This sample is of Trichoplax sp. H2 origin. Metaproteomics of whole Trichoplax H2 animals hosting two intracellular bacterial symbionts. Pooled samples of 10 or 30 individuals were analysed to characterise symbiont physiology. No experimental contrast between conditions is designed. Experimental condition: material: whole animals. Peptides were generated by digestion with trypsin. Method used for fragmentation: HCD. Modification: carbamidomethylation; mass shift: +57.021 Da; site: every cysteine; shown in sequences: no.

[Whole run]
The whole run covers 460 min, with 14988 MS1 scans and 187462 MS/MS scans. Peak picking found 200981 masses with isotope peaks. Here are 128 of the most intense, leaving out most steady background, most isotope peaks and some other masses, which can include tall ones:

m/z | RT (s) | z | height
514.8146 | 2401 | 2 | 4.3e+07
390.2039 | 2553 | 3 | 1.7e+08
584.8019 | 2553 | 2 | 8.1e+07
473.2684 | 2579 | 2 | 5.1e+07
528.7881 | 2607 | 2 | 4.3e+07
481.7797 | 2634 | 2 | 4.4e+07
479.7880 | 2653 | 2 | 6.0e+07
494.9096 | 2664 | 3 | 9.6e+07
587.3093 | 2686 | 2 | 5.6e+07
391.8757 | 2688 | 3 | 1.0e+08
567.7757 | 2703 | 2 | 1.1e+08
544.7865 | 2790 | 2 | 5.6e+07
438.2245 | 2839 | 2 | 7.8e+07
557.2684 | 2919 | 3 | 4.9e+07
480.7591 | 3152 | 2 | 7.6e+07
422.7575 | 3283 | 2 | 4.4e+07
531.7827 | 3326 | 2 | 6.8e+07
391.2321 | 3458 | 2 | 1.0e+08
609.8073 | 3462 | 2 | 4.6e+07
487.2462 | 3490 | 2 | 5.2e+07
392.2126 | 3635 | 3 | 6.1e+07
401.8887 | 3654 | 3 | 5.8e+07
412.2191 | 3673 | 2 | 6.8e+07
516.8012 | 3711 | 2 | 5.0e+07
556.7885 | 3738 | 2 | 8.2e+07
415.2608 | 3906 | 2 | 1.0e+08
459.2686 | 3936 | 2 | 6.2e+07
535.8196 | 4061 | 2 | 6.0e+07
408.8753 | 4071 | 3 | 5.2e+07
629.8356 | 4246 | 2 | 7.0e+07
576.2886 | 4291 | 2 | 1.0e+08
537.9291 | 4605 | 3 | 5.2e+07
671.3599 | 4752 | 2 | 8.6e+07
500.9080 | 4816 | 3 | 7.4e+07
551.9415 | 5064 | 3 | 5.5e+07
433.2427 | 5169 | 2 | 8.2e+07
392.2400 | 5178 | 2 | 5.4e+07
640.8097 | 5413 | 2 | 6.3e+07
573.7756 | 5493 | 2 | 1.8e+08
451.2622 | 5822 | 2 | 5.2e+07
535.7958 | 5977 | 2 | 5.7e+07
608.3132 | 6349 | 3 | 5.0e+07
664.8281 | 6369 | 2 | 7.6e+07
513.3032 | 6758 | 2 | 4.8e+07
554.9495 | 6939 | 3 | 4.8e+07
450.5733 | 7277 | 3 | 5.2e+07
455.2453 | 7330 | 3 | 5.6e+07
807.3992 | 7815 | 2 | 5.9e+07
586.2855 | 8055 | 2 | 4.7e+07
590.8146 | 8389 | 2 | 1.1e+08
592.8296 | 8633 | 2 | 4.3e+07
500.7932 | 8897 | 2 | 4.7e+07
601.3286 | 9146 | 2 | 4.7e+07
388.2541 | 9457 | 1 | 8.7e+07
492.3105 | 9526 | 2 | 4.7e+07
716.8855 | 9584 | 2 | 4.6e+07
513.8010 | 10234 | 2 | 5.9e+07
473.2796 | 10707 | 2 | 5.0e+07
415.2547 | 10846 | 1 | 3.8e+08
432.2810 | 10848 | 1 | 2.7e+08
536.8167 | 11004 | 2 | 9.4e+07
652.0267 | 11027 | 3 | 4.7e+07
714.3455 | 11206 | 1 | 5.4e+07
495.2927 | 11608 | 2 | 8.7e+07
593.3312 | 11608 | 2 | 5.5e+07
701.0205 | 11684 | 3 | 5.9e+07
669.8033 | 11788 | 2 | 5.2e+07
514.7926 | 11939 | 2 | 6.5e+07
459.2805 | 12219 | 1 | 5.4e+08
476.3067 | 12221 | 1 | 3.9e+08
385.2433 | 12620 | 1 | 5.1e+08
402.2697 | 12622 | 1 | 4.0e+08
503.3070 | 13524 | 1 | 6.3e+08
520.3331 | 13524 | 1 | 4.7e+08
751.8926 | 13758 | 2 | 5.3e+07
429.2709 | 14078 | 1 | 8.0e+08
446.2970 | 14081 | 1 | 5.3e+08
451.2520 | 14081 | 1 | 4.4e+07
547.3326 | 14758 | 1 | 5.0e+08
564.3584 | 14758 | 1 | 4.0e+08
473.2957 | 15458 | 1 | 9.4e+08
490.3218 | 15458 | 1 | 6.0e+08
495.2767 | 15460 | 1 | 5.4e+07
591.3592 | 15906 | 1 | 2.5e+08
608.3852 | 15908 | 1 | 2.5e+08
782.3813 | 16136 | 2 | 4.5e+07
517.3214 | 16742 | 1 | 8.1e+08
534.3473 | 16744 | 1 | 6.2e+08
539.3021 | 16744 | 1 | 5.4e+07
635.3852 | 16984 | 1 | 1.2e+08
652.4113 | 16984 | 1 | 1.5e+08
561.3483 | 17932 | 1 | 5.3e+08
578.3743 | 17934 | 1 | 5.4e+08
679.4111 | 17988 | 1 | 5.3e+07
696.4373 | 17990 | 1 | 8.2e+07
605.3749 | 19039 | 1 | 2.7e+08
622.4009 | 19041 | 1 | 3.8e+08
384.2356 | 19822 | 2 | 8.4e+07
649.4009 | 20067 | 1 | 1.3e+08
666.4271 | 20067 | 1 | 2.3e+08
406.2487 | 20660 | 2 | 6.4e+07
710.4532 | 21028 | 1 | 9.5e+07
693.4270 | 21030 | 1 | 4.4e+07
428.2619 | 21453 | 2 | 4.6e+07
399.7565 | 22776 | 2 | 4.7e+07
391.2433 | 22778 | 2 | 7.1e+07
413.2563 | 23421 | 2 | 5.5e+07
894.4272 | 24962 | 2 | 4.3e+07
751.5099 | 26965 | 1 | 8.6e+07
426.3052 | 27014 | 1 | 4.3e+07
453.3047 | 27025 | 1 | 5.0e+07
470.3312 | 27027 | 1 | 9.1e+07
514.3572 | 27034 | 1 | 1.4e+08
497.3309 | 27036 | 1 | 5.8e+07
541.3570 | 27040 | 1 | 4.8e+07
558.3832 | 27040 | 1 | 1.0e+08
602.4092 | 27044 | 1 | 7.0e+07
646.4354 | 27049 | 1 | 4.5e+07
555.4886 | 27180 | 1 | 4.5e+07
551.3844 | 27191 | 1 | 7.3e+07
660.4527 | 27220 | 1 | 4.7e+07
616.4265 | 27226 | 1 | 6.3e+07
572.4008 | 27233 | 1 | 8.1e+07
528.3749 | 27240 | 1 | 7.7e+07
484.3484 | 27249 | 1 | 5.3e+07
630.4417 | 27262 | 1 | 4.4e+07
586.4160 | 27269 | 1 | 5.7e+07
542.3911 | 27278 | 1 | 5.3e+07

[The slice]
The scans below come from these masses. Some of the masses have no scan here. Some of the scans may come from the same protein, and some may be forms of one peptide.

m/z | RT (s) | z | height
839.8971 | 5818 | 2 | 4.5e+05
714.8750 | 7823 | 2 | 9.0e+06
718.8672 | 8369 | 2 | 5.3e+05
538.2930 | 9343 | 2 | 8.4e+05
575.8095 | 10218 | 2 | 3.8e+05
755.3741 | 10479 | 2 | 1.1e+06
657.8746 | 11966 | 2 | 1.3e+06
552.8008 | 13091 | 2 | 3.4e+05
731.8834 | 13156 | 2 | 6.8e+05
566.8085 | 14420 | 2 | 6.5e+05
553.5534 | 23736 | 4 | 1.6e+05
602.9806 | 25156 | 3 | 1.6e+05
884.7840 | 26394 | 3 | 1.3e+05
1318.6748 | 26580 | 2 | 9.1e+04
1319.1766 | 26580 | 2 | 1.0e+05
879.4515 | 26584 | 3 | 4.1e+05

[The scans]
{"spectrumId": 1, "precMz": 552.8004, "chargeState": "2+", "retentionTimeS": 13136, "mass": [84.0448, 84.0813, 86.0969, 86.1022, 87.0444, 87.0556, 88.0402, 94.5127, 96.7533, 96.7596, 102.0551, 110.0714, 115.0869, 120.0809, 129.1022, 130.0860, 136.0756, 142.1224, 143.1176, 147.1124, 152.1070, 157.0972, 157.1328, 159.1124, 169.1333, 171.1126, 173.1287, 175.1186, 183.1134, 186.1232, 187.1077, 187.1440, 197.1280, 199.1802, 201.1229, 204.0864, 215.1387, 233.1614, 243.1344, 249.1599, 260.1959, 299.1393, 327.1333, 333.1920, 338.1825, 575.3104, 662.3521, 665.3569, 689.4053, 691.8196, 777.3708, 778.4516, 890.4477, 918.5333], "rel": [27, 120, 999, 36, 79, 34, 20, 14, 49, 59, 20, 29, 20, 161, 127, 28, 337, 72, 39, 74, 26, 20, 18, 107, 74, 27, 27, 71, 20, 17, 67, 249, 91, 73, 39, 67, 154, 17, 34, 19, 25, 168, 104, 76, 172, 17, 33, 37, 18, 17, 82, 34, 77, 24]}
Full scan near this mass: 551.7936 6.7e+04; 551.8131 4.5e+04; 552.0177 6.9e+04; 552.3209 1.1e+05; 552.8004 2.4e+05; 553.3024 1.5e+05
Annotated peaks: {"84.0448": "imm. E-H2O", "84.0813": "imm. K-NH3", "86.0969": "imm. L/I", "88.0402": "imm. D", "102.0551": "imm. E", "129.1022": "y1-H2O", "130.0860": "y1-NH3", "147.1124": "y1", "173.1287": "int(SL-CO)", "183.1134": "int(SL-H2O)", "187.1440": "a2", "197.1280": "b2-H2O", "201.1229": "int(SL)", "215.1387": "b2", "243.1344": "int(LE)", "333.1920": "y2", "575.3104": "y4", "662.3521": "y5", "777.3708": "y6", "890.4477": "y7"}
Sequence: LTIDSLEWK
Confidence: near certain, 99%
Other possibilities: none
Source protein: Phosducin domain-containing protein (TRIADDRAFT_61162, B3SA77, Trichoplax adhaerens)

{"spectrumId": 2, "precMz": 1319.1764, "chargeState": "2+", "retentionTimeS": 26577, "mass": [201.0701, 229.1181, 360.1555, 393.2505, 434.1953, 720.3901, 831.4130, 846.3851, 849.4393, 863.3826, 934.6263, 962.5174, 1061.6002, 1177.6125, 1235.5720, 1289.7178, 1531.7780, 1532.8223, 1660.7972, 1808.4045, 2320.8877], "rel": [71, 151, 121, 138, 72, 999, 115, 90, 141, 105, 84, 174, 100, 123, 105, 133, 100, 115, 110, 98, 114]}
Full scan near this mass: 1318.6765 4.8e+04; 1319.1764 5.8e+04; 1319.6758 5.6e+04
Annotated peaks: {"229.1181": "b2", "360.1555": "b3", "393.2505": "y3", "720.3901": "y6", "831.4130": "y7-H2O", "846.3851": "b7-NH3", "849.4393": "y7", "863.3826": "b7", "962.5174": "y8", "1061.6002": "y9", "1289.7178": "y11"}
Sequence: EVMFLNELEEILDVIEPTEFVK as its M+1 isotope
Confidence: very likely, 90%
Other possibilities: none
Source protein: Serine/threonine protein phosphatase 2A regulatory subunit (TRIADDRAFT_27264, B3RZ38, Trichoplax adhaerens)

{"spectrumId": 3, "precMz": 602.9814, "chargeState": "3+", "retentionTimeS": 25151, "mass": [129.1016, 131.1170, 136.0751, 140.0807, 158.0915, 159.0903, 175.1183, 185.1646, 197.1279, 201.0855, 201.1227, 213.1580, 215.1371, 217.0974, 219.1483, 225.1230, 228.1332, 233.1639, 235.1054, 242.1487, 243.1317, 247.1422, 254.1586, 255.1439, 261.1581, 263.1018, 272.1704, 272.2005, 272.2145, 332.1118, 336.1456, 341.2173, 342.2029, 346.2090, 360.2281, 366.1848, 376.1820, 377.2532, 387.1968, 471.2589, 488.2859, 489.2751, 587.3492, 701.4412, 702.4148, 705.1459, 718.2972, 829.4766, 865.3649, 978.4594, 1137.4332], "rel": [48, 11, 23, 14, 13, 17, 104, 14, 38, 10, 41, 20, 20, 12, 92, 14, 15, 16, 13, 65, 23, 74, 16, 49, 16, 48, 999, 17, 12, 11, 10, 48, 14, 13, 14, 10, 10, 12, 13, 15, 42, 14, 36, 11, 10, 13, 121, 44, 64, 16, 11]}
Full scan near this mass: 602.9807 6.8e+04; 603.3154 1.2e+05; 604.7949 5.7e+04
Annotated peaks: {"158.0915": "y1-NH3", "175.1183": "y1", "185.1646": "int(VL-CO)", "213.1580": "int(VL)", "215.1371": "int(LE-CO)", "219.1483": "a2", "225.1230": "int(LE-H2O)", "228.1332": "int(QV)", "233.1639": "int(LF-CO)", "235.1054": "int(FD-CO)", "242.1487": "int(LQ)", "243.1317": "int(LE)", "247.1422": "b2", "254.1586": "y2-H2O", "255.1439": "y2-NH3", "261.1581": "int(LF)", "263.1018": "int(FD)", "272.1704": "y2", "341.2173": "int(VLQ)", "342.2029": "int(VLE)", "360.2281": "b3", "376.1820": "int(LFD)", "387.1968": "y3", "471.2589": "b4-NH3", "488.2859": "b4", "587.3492": "b5", "718.2972": "y6", "829.4766": "b7", "865.3649": "y7", "978.4594": "y8"}
Sequence: FVLQVLELFDSEDPR
Confidence: near certain, 99%
Other possibilities: none
Source protein: Serine/threonine protein phosphatase 2A regulatory subunit (TRIADDRAFT_27264, B3RZ38, Trichoplax adhaerens)

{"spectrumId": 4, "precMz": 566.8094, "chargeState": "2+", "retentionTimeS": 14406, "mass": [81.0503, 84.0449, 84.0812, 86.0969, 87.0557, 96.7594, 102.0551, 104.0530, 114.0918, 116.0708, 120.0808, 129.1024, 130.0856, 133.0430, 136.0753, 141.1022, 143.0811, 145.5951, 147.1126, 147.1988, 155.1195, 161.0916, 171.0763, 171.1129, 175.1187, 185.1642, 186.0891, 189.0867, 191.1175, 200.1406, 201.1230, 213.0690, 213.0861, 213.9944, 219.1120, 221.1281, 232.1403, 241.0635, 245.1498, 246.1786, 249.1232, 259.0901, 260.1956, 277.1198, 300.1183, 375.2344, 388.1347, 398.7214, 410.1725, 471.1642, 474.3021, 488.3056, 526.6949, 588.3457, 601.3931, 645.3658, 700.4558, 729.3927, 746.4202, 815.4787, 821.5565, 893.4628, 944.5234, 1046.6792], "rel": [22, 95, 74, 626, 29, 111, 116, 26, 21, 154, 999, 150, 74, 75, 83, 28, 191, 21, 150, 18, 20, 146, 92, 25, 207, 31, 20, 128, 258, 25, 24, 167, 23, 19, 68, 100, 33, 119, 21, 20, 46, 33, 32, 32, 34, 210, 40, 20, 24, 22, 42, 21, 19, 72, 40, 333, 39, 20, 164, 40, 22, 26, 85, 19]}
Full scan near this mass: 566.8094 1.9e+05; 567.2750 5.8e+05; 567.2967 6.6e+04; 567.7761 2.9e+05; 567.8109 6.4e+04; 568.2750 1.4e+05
Annotated peaks: {"84.0449": "imm. E-H2O", "84.0812": "imm. K-NH3", "86.0969": "imm. L/I", "102.0551": "imm. E", "129.1024": "y1-H2O", "130.0856": "y1-NH3", "147.1126": "y1", "161.0916": "a2", "171.0763": "b2-H2O", "189.0867": "b2", "260.1956": "y2", "300.1183": "b3-H2O", "488.3056": "y4", "601.3931": "y5", "700.4558": "y6", "815.4787": "y7", "944.5234": "y8"}
Sequence: STEDVLDLIK
Confidence: near certain, 99%
Other possibilities: none
Source protein: Kinesin-like protein (TRIADDRAFT_27679, B3S2J3, Trichoplax adhaerens)

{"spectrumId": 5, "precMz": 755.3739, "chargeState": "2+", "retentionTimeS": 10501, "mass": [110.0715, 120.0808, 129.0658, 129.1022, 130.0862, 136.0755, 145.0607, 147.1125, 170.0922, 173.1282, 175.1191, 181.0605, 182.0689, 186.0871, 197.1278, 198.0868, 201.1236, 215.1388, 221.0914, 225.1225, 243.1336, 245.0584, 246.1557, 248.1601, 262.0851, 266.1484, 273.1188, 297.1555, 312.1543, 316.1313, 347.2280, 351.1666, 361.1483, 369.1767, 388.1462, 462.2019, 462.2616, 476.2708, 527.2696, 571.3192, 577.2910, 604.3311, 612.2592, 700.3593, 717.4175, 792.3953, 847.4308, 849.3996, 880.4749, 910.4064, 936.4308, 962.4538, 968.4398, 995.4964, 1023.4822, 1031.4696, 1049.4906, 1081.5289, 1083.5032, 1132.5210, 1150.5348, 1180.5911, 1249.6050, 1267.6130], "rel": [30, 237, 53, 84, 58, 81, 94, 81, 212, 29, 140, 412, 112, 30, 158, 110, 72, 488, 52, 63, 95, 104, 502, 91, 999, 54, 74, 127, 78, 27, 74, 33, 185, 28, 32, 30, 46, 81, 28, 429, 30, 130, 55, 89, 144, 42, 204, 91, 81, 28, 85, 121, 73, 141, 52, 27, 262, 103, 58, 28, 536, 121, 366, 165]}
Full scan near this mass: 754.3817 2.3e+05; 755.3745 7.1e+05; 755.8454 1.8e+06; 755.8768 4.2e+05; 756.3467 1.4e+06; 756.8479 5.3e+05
Annotated peaks: {"129.1022": "y1-H2O", "130.0862": "y1-NH3", "136.0755": "imm. Y", "147.1125": "y1", "215.1388": "a2", "225.1225": "b2-H2O", "243.1336": "b2", "248.1601": "y2", "273.1188": "int(SGQ)", "312.1543": "b3-H2O", "347.2280": "y3", "369.1767": "b4-H2O", "388.1462": "int(SGQD)", "476.2708": "y4", "604.3311": "y5", "612.2592": "b6-H2O", "717.4175": "y6", "880.4749": "y7", "995.4964": "y8", "1180.5911": "y10", "1249.6050": "y11-H2O", "1267.6130": "y11"}
Sequence: EISGQDYIQEVTK
Confidence: near certain, 99%
Other possibilities: none
Source protein: Phosducin domain-containing protein (TRIADDRAFT_61162, B3SA77, Trichoplax adhaerens)
Likely also present: NM[Oxidation]VTSDFEPLDAR, 2+, precursor 755.85. Ions: y1 175.1191, y2 246.1557, b2 262.0851, b4 462.2019, y5 571.3192, y6 700.3593, y7 847.4308, y8 962.4538, y9 1049.4906, y10 1150.5348

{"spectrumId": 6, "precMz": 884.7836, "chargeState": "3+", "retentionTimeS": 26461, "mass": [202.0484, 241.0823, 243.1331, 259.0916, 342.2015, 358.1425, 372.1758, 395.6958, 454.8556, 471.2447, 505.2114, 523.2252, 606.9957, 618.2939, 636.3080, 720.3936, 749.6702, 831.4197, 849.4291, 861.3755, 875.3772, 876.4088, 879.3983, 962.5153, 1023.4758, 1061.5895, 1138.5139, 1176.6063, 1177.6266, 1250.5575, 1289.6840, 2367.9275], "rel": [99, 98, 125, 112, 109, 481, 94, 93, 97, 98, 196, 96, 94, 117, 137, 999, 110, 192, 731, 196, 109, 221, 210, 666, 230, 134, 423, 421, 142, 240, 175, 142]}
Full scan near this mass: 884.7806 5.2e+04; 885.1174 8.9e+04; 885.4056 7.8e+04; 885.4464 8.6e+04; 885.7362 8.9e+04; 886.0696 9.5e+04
Annotated peaks: {"241.0823": "int(EE-H2O)", "243.1331": "int(EL)", "259.0916": "int(EE)", "342.2015": "int(ILD)", "358.1425": "b3-H2O", "372.1758": "int(ELE)", "471.2447": "int(EILD)", "505.2114": "b4-H2O", "523.2252": "b4", "618.2939": "b5-H2O", "636.3080": "b5", "720.3936": "y6", "831.4197": "y7-H2O", "849.4291": "y7", "861.3755": "b7-H2O", "879.3983": "b7", "962.5153": "y8", "1061.5895": "y9", "1176.6063": "y10", "1250.5575": "b10", "1289.6840": "y11"}
Sequence: EVM[Oxidation]FLNELEEILDVIEPTEFVK
Confidence: very likely, 90%
Other possibilities: none
Source protein: Serine/threonine protein phosphatase 2A regulatory subunit (TRIADDRAFT_27264, B3RZ38, Trichoplax adhaerens)

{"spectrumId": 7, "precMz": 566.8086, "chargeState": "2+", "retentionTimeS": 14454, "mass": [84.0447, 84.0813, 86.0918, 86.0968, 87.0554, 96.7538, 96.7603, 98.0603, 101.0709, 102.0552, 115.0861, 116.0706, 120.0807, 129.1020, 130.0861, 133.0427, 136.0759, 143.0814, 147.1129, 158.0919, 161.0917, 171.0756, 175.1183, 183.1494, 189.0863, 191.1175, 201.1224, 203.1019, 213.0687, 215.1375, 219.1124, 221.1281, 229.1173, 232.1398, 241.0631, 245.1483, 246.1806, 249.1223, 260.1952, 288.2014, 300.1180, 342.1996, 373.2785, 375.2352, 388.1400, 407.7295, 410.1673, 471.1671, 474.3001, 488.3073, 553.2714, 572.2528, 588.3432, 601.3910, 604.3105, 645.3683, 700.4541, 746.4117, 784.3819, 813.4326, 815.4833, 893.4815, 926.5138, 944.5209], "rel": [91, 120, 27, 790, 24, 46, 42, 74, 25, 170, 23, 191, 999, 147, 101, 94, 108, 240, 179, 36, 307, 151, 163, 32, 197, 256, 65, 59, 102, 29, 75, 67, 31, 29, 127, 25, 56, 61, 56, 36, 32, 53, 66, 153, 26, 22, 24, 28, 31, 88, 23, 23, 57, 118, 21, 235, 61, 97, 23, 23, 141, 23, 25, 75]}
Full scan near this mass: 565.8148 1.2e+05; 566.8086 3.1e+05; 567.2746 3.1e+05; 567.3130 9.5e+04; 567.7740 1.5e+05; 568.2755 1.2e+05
Same precursor as scan 4. The peaks in common include that scan's b2, y1, y2, y4, y5, y6, y7 and y8.
Annotated peaks: {"84.0447": "imm. E-H2O", "84.0813": "imm. K-NH3", "86.0968": "imm. L/I", "102.0552": "imm. E", "129.1020": "y1-H2O", "130.0861": "y1-NH3", "147.1129": "y1", "161.0917": "a2", "171.0756": "b2-H2O", "189.0863": "b2", "260.1952": "y2", "300.1180": "b3-H2O", "342.1996": "int(LDL)", "373.2785": "y3", "488.3073": "y4", "601.3910": "y5", "700.4541": "y6", "815.4833": "y7", "926.5138": "y8-H2O", "944.5209": "y8"}
Sequence: STEDVLDLIK
Confidence: near certain, 99%
Other possibilities: none
Source protein: Kinesin-like protein (TRIADDRAFT_27679, B3S2J3, Trichoplax adhaerens)

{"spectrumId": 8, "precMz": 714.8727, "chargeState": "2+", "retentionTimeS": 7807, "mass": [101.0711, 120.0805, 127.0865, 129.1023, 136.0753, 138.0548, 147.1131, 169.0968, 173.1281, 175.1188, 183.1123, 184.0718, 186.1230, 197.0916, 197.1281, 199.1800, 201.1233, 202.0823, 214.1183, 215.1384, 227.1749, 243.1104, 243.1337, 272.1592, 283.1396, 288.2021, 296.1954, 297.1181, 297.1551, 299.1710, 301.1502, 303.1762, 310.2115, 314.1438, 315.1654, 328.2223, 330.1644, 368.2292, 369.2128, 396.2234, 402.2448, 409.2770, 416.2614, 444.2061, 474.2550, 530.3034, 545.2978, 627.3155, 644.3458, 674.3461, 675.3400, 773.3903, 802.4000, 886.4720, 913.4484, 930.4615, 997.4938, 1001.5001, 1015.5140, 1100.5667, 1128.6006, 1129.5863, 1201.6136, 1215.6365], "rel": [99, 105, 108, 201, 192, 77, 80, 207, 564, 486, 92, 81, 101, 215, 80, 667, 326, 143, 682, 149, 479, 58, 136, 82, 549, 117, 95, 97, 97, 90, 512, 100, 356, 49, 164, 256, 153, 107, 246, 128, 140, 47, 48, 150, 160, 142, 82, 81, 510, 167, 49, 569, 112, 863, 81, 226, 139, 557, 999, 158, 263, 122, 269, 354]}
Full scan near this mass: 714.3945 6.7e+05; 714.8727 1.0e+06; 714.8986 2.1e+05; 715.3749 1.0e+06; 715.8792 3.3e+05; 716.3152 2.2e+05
Annotated peaks: {"101.0711": "imm. Q", "173.1281": "a2", "175.1188": "y1", "183.1123": "b2-H2O", "201.1233": "b2", "272.1592": "b3", "303.1762": "y2", "369.2128": "b4", "416.2614": "y3", "545.2978": "y4"}
Sequence: VTAPSTNVNEIQR
Confidence: likely, 75%
Other possibilities: other [long shot, 25%]
Source protein: DNA mismatch repair proteins mutS family domain-containing protein (TRIADDRAFT_58819, B3S3R6, Trichoplax adhaerens), if the peptide is right

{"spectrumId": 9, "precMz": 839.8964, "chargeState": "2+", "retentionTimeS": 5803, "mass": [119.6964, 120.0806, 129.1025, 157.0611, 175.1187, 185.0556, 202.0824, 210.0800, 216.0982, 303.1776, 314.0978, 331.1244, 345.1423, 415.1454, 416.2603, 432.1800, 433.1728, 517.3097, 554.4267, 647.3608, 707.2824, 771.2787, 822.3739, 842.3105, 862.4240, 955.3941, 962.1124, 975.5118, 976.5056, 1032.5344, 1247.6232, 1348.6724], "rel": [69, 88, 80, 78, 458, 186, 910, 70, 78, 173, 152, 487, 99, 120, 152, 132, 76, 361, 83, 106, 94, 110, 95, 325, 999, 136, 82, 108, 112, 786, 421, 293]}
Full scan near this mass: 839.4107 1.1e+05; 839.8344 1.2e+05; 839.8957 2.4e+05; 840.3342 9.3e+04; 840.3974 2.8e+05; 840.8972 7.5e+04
Annotated peaks: {"175.1187": "y1", "185.0556": "b2-NH3", "202.0824": "b2", "216.0982": "int(SQ)", "303.1776": "y2", "314.0978": "b3-NH3", "331.1244": "b3", "345.1423": "int(NET)", "415.1454": "b4-NH3", "416.2603": "y3", "517.3097": "y4", "862.4240": "y7", "975.5118": "y8", "1032.5344": "y9", "1247.6232": "y11", "1348.6724": "y12"}
Sequence: SNETSQGLSEETLQR
Confidence: near certain, 99%
Other possibilities: none
Source protein: Uncharacterized protein (TRIADDRAFT_51527, B3RJN3, Trichoplax adhaerens)

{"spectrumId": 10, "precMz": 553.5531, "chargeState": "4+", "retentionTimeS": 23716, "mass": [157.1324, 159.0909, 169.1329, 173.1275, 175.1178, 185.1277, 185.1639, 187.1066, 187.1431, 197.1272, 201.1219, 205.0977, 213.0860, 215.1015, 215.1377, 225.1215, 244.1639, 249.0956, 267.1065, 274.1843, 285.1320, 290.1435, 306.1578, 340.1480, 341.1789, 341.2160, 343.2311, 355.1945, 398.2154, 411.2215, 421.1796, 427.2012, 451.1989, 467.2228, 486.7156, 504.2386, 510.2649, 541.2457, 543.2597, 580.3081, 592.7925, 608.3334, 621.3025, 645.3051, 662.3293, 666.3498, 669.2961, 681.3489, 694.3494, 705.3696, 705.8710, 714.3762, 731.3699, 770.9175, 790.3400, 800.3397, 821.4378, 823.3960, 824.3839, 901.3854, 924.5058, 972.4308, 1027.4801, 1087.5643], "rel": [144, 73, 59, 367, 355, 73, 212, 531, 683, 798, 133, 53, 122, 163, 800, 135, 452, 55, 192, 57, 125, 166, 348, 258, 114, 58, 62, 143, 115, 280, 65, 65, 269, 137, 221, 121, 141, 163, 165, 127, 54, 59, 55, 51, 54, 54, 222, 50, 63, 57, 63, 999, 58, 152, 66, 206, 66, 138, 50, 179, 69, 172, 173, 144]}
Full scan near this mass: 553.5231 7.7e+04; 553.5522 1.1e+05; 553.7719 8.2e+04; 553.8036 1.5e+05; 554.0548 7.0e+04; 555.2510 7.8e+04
Annotated peaks: {"187.1066": "y3++", "215.1377": "a2", "225.1215": "b2-H2O", "244.1639": "y2", "340.1480": "b3-H2O", "341.1789": "int(PDK)", "355.1945": "y3-H2O", "504.2386": "int(PDKY)", "510.2649": "y4", "608.3334": "y10++", "705.3696": "y12-H2O++", "705.8710": "y12-NH3++", "714.3762": "y12++", "770.9175": "y13++", "821.4378": "y14++", "924.5058": "y8", "1087.5643": "y9"}
Sequence: EIDVITIPDKYTTLVHEPK
Confidence: near certain, 99%
Other possibilities: none
Source protein: Kinesin-like protein (TRIADDRAFT_27679, B3S2J3, Trichoplax adhaerens)
Likely also present: TVEHINEFGVLATMQNHDR, 4+, precursor 553.52. Ions: y1 175.1178, b2 201.1219, y2 290.1435, y3 427.2012, b4 467.2228, y4 541.2457, b5 580.3081, b6 694.3494, y6 800.3397, y7 901.3854, y8 972.4308, b9 1027.4801

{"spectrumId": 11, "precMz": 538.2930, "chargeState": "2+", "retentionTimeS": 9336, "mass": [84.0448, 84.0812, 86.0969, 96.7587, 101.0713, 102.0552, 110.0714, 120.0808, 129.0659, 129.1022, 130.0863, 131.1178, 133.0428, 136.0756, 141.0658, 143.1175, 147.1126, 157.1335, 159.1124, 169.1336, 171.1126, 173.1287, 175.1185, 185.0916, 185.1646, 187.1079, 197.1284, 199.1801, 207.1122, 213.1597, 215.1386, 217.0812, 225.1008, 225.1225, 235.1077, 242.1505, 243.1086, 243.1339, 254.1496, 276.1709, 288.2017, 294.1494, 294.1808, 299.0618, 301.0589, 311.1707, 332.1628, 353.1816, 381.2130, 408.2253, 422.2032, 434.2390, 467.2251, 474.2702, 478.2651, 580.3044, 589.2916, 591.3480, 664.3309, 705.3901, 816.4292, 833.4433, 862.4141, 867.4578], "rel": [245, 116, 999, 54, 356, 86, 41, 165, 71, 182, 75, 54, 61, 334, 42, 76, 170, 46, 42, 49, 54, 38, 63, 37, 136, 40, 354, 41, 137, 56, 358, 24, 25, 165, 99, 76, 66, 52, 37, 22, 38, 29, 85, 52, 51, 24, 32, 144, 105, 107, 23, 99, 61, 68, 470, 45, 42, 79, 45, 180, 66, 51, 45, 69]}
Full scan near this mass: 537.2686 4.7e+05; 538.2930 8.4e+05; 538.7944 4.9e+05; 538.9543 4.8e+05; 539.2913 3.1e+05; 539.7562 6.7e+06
Annotated peaks: {"84.0448": "imm. E-H2O", "84.0812": "imm. K-NH3", "86.0969": "imm. L/I", "101.0713": "imm. Q", "102.0552": "a1", "120.0808": "imm. F", "129.1022": "y1-H2O", "130.0863": "y1-NH3", "147.1126": "y1", "185.0916": "int(PS)", "207.1122": "int(SF-CO)", "215.1386": "a2", "225.1225": "b2-H2O", "235.1077": "int(SF)", "242.1505": "int(LQ)", "243.1086": "int(QN)", "243.1339": "b2", "276.1709": "y2-H2O", "294.1808": "y2", "332.1628": "int(PSF)", "353.1816": "b3-H2O", "381.2130": "y3", "408.2253": "y7-H2O++", "467.2251": "b4-H2O", "478.2651": "y4", "580.3044": "b5-H2O", "591.3480": "y5", "705.3901": "y6", "816.4292": "y7-NH3", "833.4433": "y7"}
Sequence: ELQNLPSFK
Confidence: near certain, 99%
Other possibilities: none
Source protein: Serine/threonine protein phosphatase 2A regulatory subunit (TRIADDRAFT_27264, B3RZ38, Trichoplax adhaerens)

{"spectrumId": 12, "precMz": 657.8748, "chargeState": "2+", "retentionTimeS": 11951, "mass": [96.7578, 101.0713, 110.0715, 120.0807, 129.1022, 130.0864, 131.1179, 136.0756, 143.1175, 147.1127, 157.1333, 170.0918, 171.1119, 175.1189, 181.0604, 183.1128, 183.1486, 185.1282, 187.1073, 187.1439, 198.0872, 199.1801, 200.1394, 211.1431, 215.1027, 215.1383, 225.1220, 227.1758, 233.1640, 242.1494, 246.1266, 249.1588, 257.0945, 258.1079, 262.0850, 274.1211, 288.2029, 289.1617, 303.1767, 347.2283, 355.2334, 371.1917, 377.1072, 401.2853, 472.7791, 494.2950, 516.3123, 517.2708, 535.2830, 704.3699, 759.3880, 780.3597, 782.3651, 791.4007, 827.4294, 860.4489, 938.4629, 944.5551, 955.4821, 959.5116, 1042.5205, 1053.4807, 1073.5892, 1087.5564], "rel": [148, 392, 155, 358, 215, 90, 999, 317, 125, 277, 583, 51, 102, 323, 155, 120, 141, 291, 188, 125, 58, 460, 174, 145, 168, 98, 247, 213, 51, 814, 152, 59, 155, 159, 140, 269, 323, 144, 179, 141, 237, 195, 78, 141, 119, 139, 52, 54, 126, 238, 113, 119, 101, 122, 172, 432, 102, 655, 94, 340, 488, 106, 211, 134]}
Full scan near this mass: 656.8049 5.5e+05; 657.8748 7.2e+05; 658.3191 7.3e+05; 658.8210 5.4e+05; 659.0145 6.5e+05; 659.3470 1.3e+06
Annotated peaks: {"101.0713": "imm. Q", "120.0807": "imm. F", "129.1022": "y1-H2O", "130.0864": "y1-NH3", "147.1127": "y1", "200.1394": "y2-H2O", "225.1220": "b2-NH3", "242.1494": "b2", "371.1917": "b3", "472.7791": "y8++", "944.5551": "y8", "1073.5892": "y9"}
Sequence: IQEPLFQQLAK
Confidence: likely, 70%
Other possibilities: LLQVTNEDLIR as its M+1 isotope [long shot, 10%]; other [long shot, 20%]
Source protein: Serine/threonine protein phosphatase 2A regulatory subunit (TRIADDRAFT_27264, B3RZ38, Trichoplax adhaerens), if the peptide is right
Likely also present: LCSQDAFFSIK, 2+, precursor 658.32. Ions: b2 274.1211, y3 347.2283, y4 494.2950, y7 827.4294, y8 955.4821, y9 1042.5205

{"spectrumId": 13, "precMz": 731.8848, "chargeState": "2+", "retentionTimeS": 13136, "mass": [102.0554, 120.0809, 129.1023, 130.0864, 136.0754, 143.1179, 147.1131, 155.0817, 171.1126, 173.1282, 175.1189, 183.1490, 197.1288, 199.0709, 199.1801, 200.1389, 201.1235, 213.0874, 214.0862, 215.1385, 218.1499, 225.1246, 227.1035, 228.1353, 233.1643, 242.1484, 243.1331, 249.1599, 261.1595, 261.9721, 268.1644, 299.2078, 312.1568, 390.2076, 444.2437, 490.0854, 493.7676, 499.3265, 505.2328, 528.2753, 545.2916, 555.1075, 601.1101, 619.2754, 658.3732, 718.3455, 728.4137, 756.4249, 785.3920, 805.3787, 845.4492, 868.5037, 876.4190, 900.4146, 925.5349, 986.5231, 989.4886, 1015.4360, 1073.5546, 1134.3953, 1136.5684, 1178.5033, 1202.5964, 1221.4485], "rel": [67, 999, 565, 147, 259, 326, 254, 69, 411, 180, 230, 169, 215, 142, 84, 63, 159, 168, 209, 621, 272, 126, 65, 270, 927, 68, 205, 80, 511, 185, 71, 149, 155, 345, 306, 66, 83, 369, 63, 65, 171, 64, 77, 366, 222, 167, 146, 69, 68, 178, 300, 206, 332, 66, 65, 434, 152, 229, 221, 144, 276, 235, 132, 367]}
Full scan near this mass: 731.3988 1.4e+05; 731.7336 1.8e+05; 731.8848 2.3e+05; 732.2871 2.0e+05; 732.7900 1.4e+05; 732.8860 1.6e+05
Annotated peaks: {"102.0554": "imm. E", "120.0809": "imm. F", "129.1023": "y1-H2O", "130.0864": "y1-NH3", "147.1131": "y1", "200.1389": "y2-H2O", "201.1235": "y2-NH3", "218.1499": "y2", "233.1643": "a2", "261.1595": "b2", "390.2076": "b3", "493.7676": "y9++", "499.3265": "y5", "528.2753": "y10-H2O++", "986.5231": "y9", "1073.5546": "y10", "1202.5964": "y11"}
Sequence: FLESPDFQPAIAK
Confidence: near certain, 99%
Other possibilities: none
Source protein: Serine/threonine protein phosphatase 2A regulatory subunit (TRIADDRAFT_27264, B3RZ38, Trichoplax adhaerens)

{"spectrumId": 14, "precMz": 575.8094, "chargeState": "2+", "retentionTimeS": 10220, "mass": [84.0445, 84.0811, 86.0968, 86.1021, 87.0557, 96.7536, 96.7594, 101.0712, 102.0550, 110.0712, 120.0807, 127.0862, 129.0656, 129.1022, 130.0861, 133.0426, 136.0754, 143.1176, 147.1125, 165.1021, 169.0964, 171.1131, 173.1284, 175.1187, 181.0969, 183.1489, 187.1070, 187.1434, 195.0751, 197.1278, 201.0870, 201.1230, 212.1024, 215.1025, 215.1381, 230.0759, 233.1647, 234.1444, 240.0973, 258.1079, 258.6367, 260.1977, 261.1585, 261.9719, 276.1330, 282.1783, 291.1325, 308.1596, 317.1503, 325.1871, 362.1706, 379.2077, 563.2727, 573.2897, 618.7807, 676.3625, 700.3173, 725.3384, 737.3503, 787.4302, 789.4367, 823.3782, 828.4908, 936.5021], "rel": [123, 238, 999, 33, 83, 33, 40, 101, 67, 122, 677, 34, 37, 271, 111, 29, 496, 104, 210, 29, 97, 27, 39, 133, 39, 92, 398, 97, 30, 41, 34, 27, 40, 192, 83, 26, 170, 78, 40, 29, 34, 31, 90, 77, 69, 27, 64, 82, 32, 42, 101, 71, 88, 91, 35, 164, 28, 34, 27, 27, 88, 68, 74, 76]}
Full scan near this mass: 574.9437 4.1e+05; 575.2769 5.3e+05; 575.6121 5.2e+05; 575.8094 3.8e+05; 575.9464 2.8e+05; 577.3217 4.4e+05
Annotated peaks: {"84.0445": "imm. Q-NH3", "84.0811": "imm. K-NH3", "86.0968": "imm. L/I", "87.0557": "imm. N", "101.0712": "imm. Q", "120.0807": "imm. F", "129.1022": "y1-H2O", "130.0861": "y1-NH3", "147.1125": "y1", "187.1070": "a2", "215.1025": "b2", "233.1647": "int(FI-CO)", "234.1444": "y2", "261.1585": "int(FI)", "362.1706": "b3", "563.2727": "y5", "676.3625": "y6", "789.4367": "y7", "936.5021": "y8"}
Sequence: DVFILNSQSK
Confidence: near certain, 99%
Other possibilities: none
Source protein: Kinesin-like protein (TRIADDRAFT_27679, B3S2J3, Trichoplax adhaerens)
Likely also present: NPIFQETASYGHFGR, 3+, precursor 575.28. Ions: y1 175.1187, b2 212.1024, b3 325.1871, y3 379.2077, y5 573.2897, y7 823.3782

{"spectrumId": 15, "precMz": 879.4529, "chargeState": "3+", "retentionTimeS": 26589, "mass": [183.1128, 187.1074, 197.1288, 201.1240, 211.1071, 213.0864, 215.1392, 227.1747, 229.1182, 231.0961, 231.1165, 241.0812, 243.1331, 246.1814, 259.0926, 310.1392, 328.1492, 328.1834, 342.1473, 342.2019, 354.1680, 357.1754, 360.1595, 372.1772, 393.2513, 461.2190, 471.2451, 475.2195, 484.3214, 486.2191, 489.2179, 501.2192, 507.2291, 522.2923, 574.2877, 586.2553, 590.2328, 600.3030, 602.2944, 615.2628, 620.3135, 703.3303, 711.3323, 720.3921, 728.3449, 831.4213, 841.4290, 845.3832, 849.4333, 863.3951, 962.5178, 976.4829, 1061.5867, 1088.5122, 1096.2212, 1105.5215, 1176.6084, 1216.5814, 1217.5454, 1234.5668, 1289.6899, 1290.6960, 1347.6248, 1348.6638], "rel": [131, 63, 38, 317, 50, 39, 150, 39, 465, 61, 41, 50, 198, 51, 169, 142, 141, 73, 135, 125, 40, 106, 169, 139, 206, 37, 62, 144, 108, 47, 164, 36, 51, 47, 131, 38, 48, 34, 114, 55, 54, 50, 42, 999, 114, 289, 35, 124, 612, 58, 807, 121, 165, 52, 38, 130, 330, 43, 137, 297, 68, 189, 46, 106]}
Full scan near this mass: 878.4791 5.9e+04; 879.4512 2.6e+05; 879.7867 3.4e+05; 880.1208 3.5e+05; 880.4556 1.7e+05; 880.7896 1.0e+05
Against scan 6, this peptide measures about 15.99 Da lighter. Recurring here: that scan's y6, y7, y8, y9, y10 and y11. Moved by the same mass: that scan's b4 to 507.2291, b5 to 620.3135, b7 to 863.3951, b10 to 1234.5668.
Annotated peaks: {"197.1288": "y3++", "201.1240": "a2", "211.1071": "b2-H2O", "213.0864": "int(TE-H2O)", "215.1392": "int(EL-CO)", "227.1747": "int(IL)", "229.1182": "b2", "231.0961": "int(TE)", "231.1165": "int(VM)", "241.0812": "int(EE-H2O)", "243.1331": "int(EL)", "246.1814": "y2", "259.0926": "int(EE)", "310.1392": "int(EPT-H2O)", "328.1492": "int(EPT)", "342.1473": "b3-H2O", "342.2019": "int(ILD)", "354.1680": "int(ELE-H2O)", "357.1754": "int(LNE)", "360.1595": "b3", "372.1772": "int(ELE)", "393.2513": "y3", "471.2451": "int(EILD)", "475.2195": "int(PTEF)", "486.2191": "int(NELE)", "489.2179": "b4-H2O", "501.2192": "int(ELEE)", "507.2291": "b4", "522.2923": "y4", "574.2877": "int(PTEFV)", "602.2944": "b5-H2O", "620.3135": "b5", "720.3921": "y6", "831.4213": "y7-H2O", "845.3832": "b7-H2O", "849.4333": "y7", "863.3951": "b7", "962.5178": "y8", "976.4829": "b8", "1061.5867": "y9", "1105.5215": "b9", "1176.6084": "y10", "1217.5454": "b10-NH3", "1234.5668": "b10", "1289.6899": "y11"}
Sequence: EVMFLNELEEILDVIEPTEFVK
Confidence: near certain, 99%
Other possibilities: none
Source protein: Serine/threonine protein phosphatase 2A regulatory subunit (TRIADDRAFT_27264, B3RZ38, Trichoplax adhaerens)

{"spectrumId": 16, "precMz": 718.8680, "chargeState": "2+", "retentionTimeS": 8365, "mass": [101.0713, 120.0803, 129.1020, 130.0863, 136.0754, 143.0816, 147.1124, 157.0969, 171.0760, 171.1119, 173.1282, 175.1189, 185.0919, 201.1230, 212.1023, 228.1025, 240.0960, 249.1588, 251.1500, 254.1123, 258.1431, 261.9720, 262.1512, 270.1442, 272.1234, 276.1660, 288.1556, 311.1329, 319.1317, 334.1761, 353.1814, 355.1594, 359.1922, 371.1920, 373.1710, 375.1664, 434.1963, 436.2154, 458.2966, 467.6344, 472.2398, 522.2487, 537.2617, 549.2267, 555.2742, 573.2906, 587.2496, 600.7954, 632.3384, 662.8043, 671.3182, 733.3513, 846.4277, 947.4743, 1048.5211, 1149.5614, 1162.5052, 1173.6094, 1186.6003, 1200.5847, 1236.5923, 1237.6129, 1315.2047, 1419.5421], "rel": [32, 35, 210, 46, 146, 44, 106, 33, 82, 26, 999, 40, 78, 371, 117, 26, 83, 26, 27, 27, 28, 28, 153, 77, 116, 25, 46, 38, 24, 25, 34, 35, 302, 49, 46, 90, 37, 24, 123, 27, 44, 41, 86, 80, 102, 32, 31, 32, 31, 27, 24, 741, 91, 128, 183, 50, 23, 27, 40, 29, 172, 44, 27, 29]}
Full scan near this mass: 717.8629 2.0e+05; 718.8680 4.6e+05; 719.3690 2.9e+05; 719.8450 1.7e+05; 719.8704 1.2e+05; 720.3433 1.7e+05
Annotated peaks: {"129.1020": "y1-H2O", "130.0863": "y1-NH3", "136.0754": "imm. Y", "147.1124": "y1", "173.1282": "a2", "201.1230": "b2", "212.1023": "int(PN)", "270.1442": "b3-H2O", "288.1556": "b3", "359.1922": "y3", "371.1920": "b4-H2O", "472.2398": "b5-H2O", "522.2487": "y4", "573.2906": "b6-H2O", "733.3513": "y6", "846.4277": "y7", "947.4743": "y8", "1048.5211": "y9", "1149.5614": "y10", "1236.5923": "y11"}
Sequence: SISTTTIPNYPDK
Confidence: near certain, 99%
Other possibilities: none
Source protein: Phosducin domain-containing protein (TRIADDRAFT_61162, B3SA77, Trichoplax adhaerens)

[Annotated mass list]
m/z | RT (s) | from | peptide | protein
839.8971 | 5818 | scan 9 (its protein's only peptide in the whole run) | SNETSQGLSEETLQR | Uncharacterized protein (B3RJN3) (rests on one peptide)
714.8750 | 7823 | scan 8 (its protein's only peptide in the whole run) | VTAPSTNVNEIQR (uncertain) | DNA mismatch repair proteins mutS family domain-containing protein (B3S3R6), if the peptide is right (rests on one peptide)
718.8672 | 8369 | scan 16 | SISTTTIPNYPDK | Phosducin domain-containing protein (B3SA77)
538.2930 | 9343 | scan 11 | ELQNLPSFK | Serine/threonine protein phosphatase 2A regulatory subunit (B3RZ38)
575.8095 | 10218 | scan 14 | DVFILNSQSK | Kinesin-like protein (B3S2J3)
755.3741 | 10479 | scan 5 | EISGQDYIQEVTK | Phosducin domain-containing protein (B3SA77)
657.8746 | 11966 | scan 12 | IQEPLFQQLAK (uncertain) | Serine/threonine protein phosphatase 2A regulatory subunit (B3RZ38), if the peptide is right
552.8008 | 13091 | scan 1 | LTIDSLEWK | Phosducin domain-containing protein (B3SA77)
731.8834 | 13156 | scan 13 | FLESPDFQPAIAK | Serine/threonine protein phosphatase 2A regulatory subunit (B3RZ38)
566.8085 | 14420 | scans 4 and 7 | STEDVLDLIK | Kinesin-like protein (B3S2J3)
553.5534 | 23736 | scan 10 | EIDVITIPDKYTTLVHEPK | Kinesin-like protein (B3S2J3)
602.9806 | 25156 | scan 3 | FVLQVLELFDSEDPR | Serine/threonine protein phosphatase 2A regulatory subunit (B3RZ38)
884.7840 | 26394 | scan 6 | EVM[Oxidation]FLNELEEILDVIEPTEFVK | Serine/threonine protein phosphatase 2A regulatory subunit (B3RZ38)
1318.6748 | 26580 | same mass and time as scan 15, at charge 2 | EVMFLNELEEILDVIEPTEFVK | Serine/threonine protein phosphatase 2A regulatory subunit (B3RZ38)
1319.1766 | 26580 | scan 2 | EVMFLNELEEILDVIEPTEFVK as its M+1 isotope | Serine/threonine protein phosphatase 2A regulatory subunit (B3RZ38)
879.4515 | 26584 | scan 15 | EVMFLNELEEILDVIEPTEFVK | Serine/threonine protein phosphatase 2A regulatory subunit (B3RZ38)

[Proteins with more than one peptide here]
- Scans 1, 5 and 16: 3 peptides of Phosducin domain-containing protein (TRIADDRAFT_61162, B3SA77, Trichoplax adhaerens). These scans cover residues 93-105, 146-158 and 186-194 of its 235 residues.
- Scans 2, 3, 6, 11, 13 and 15: 4 peptides of Serine/threonine protein phosphatase 2A regulatory subunit (TRIADDRAFT_27264, B3RZ38, Trichoplax adhaerens). These scans cover residues 36-44, 157-169, 176-190 and 314-335 of its 472 residues. Scan 12 may belong here too.
- Scans 4, 7, 10 and 14: 3 peptides of Kinesin-like protein (TRIADDRAFT_27679, B3S2J3, Trichoplax adhaerens). These scans cover residues 208-226, 311-320 and 372-381 of its 673 residues.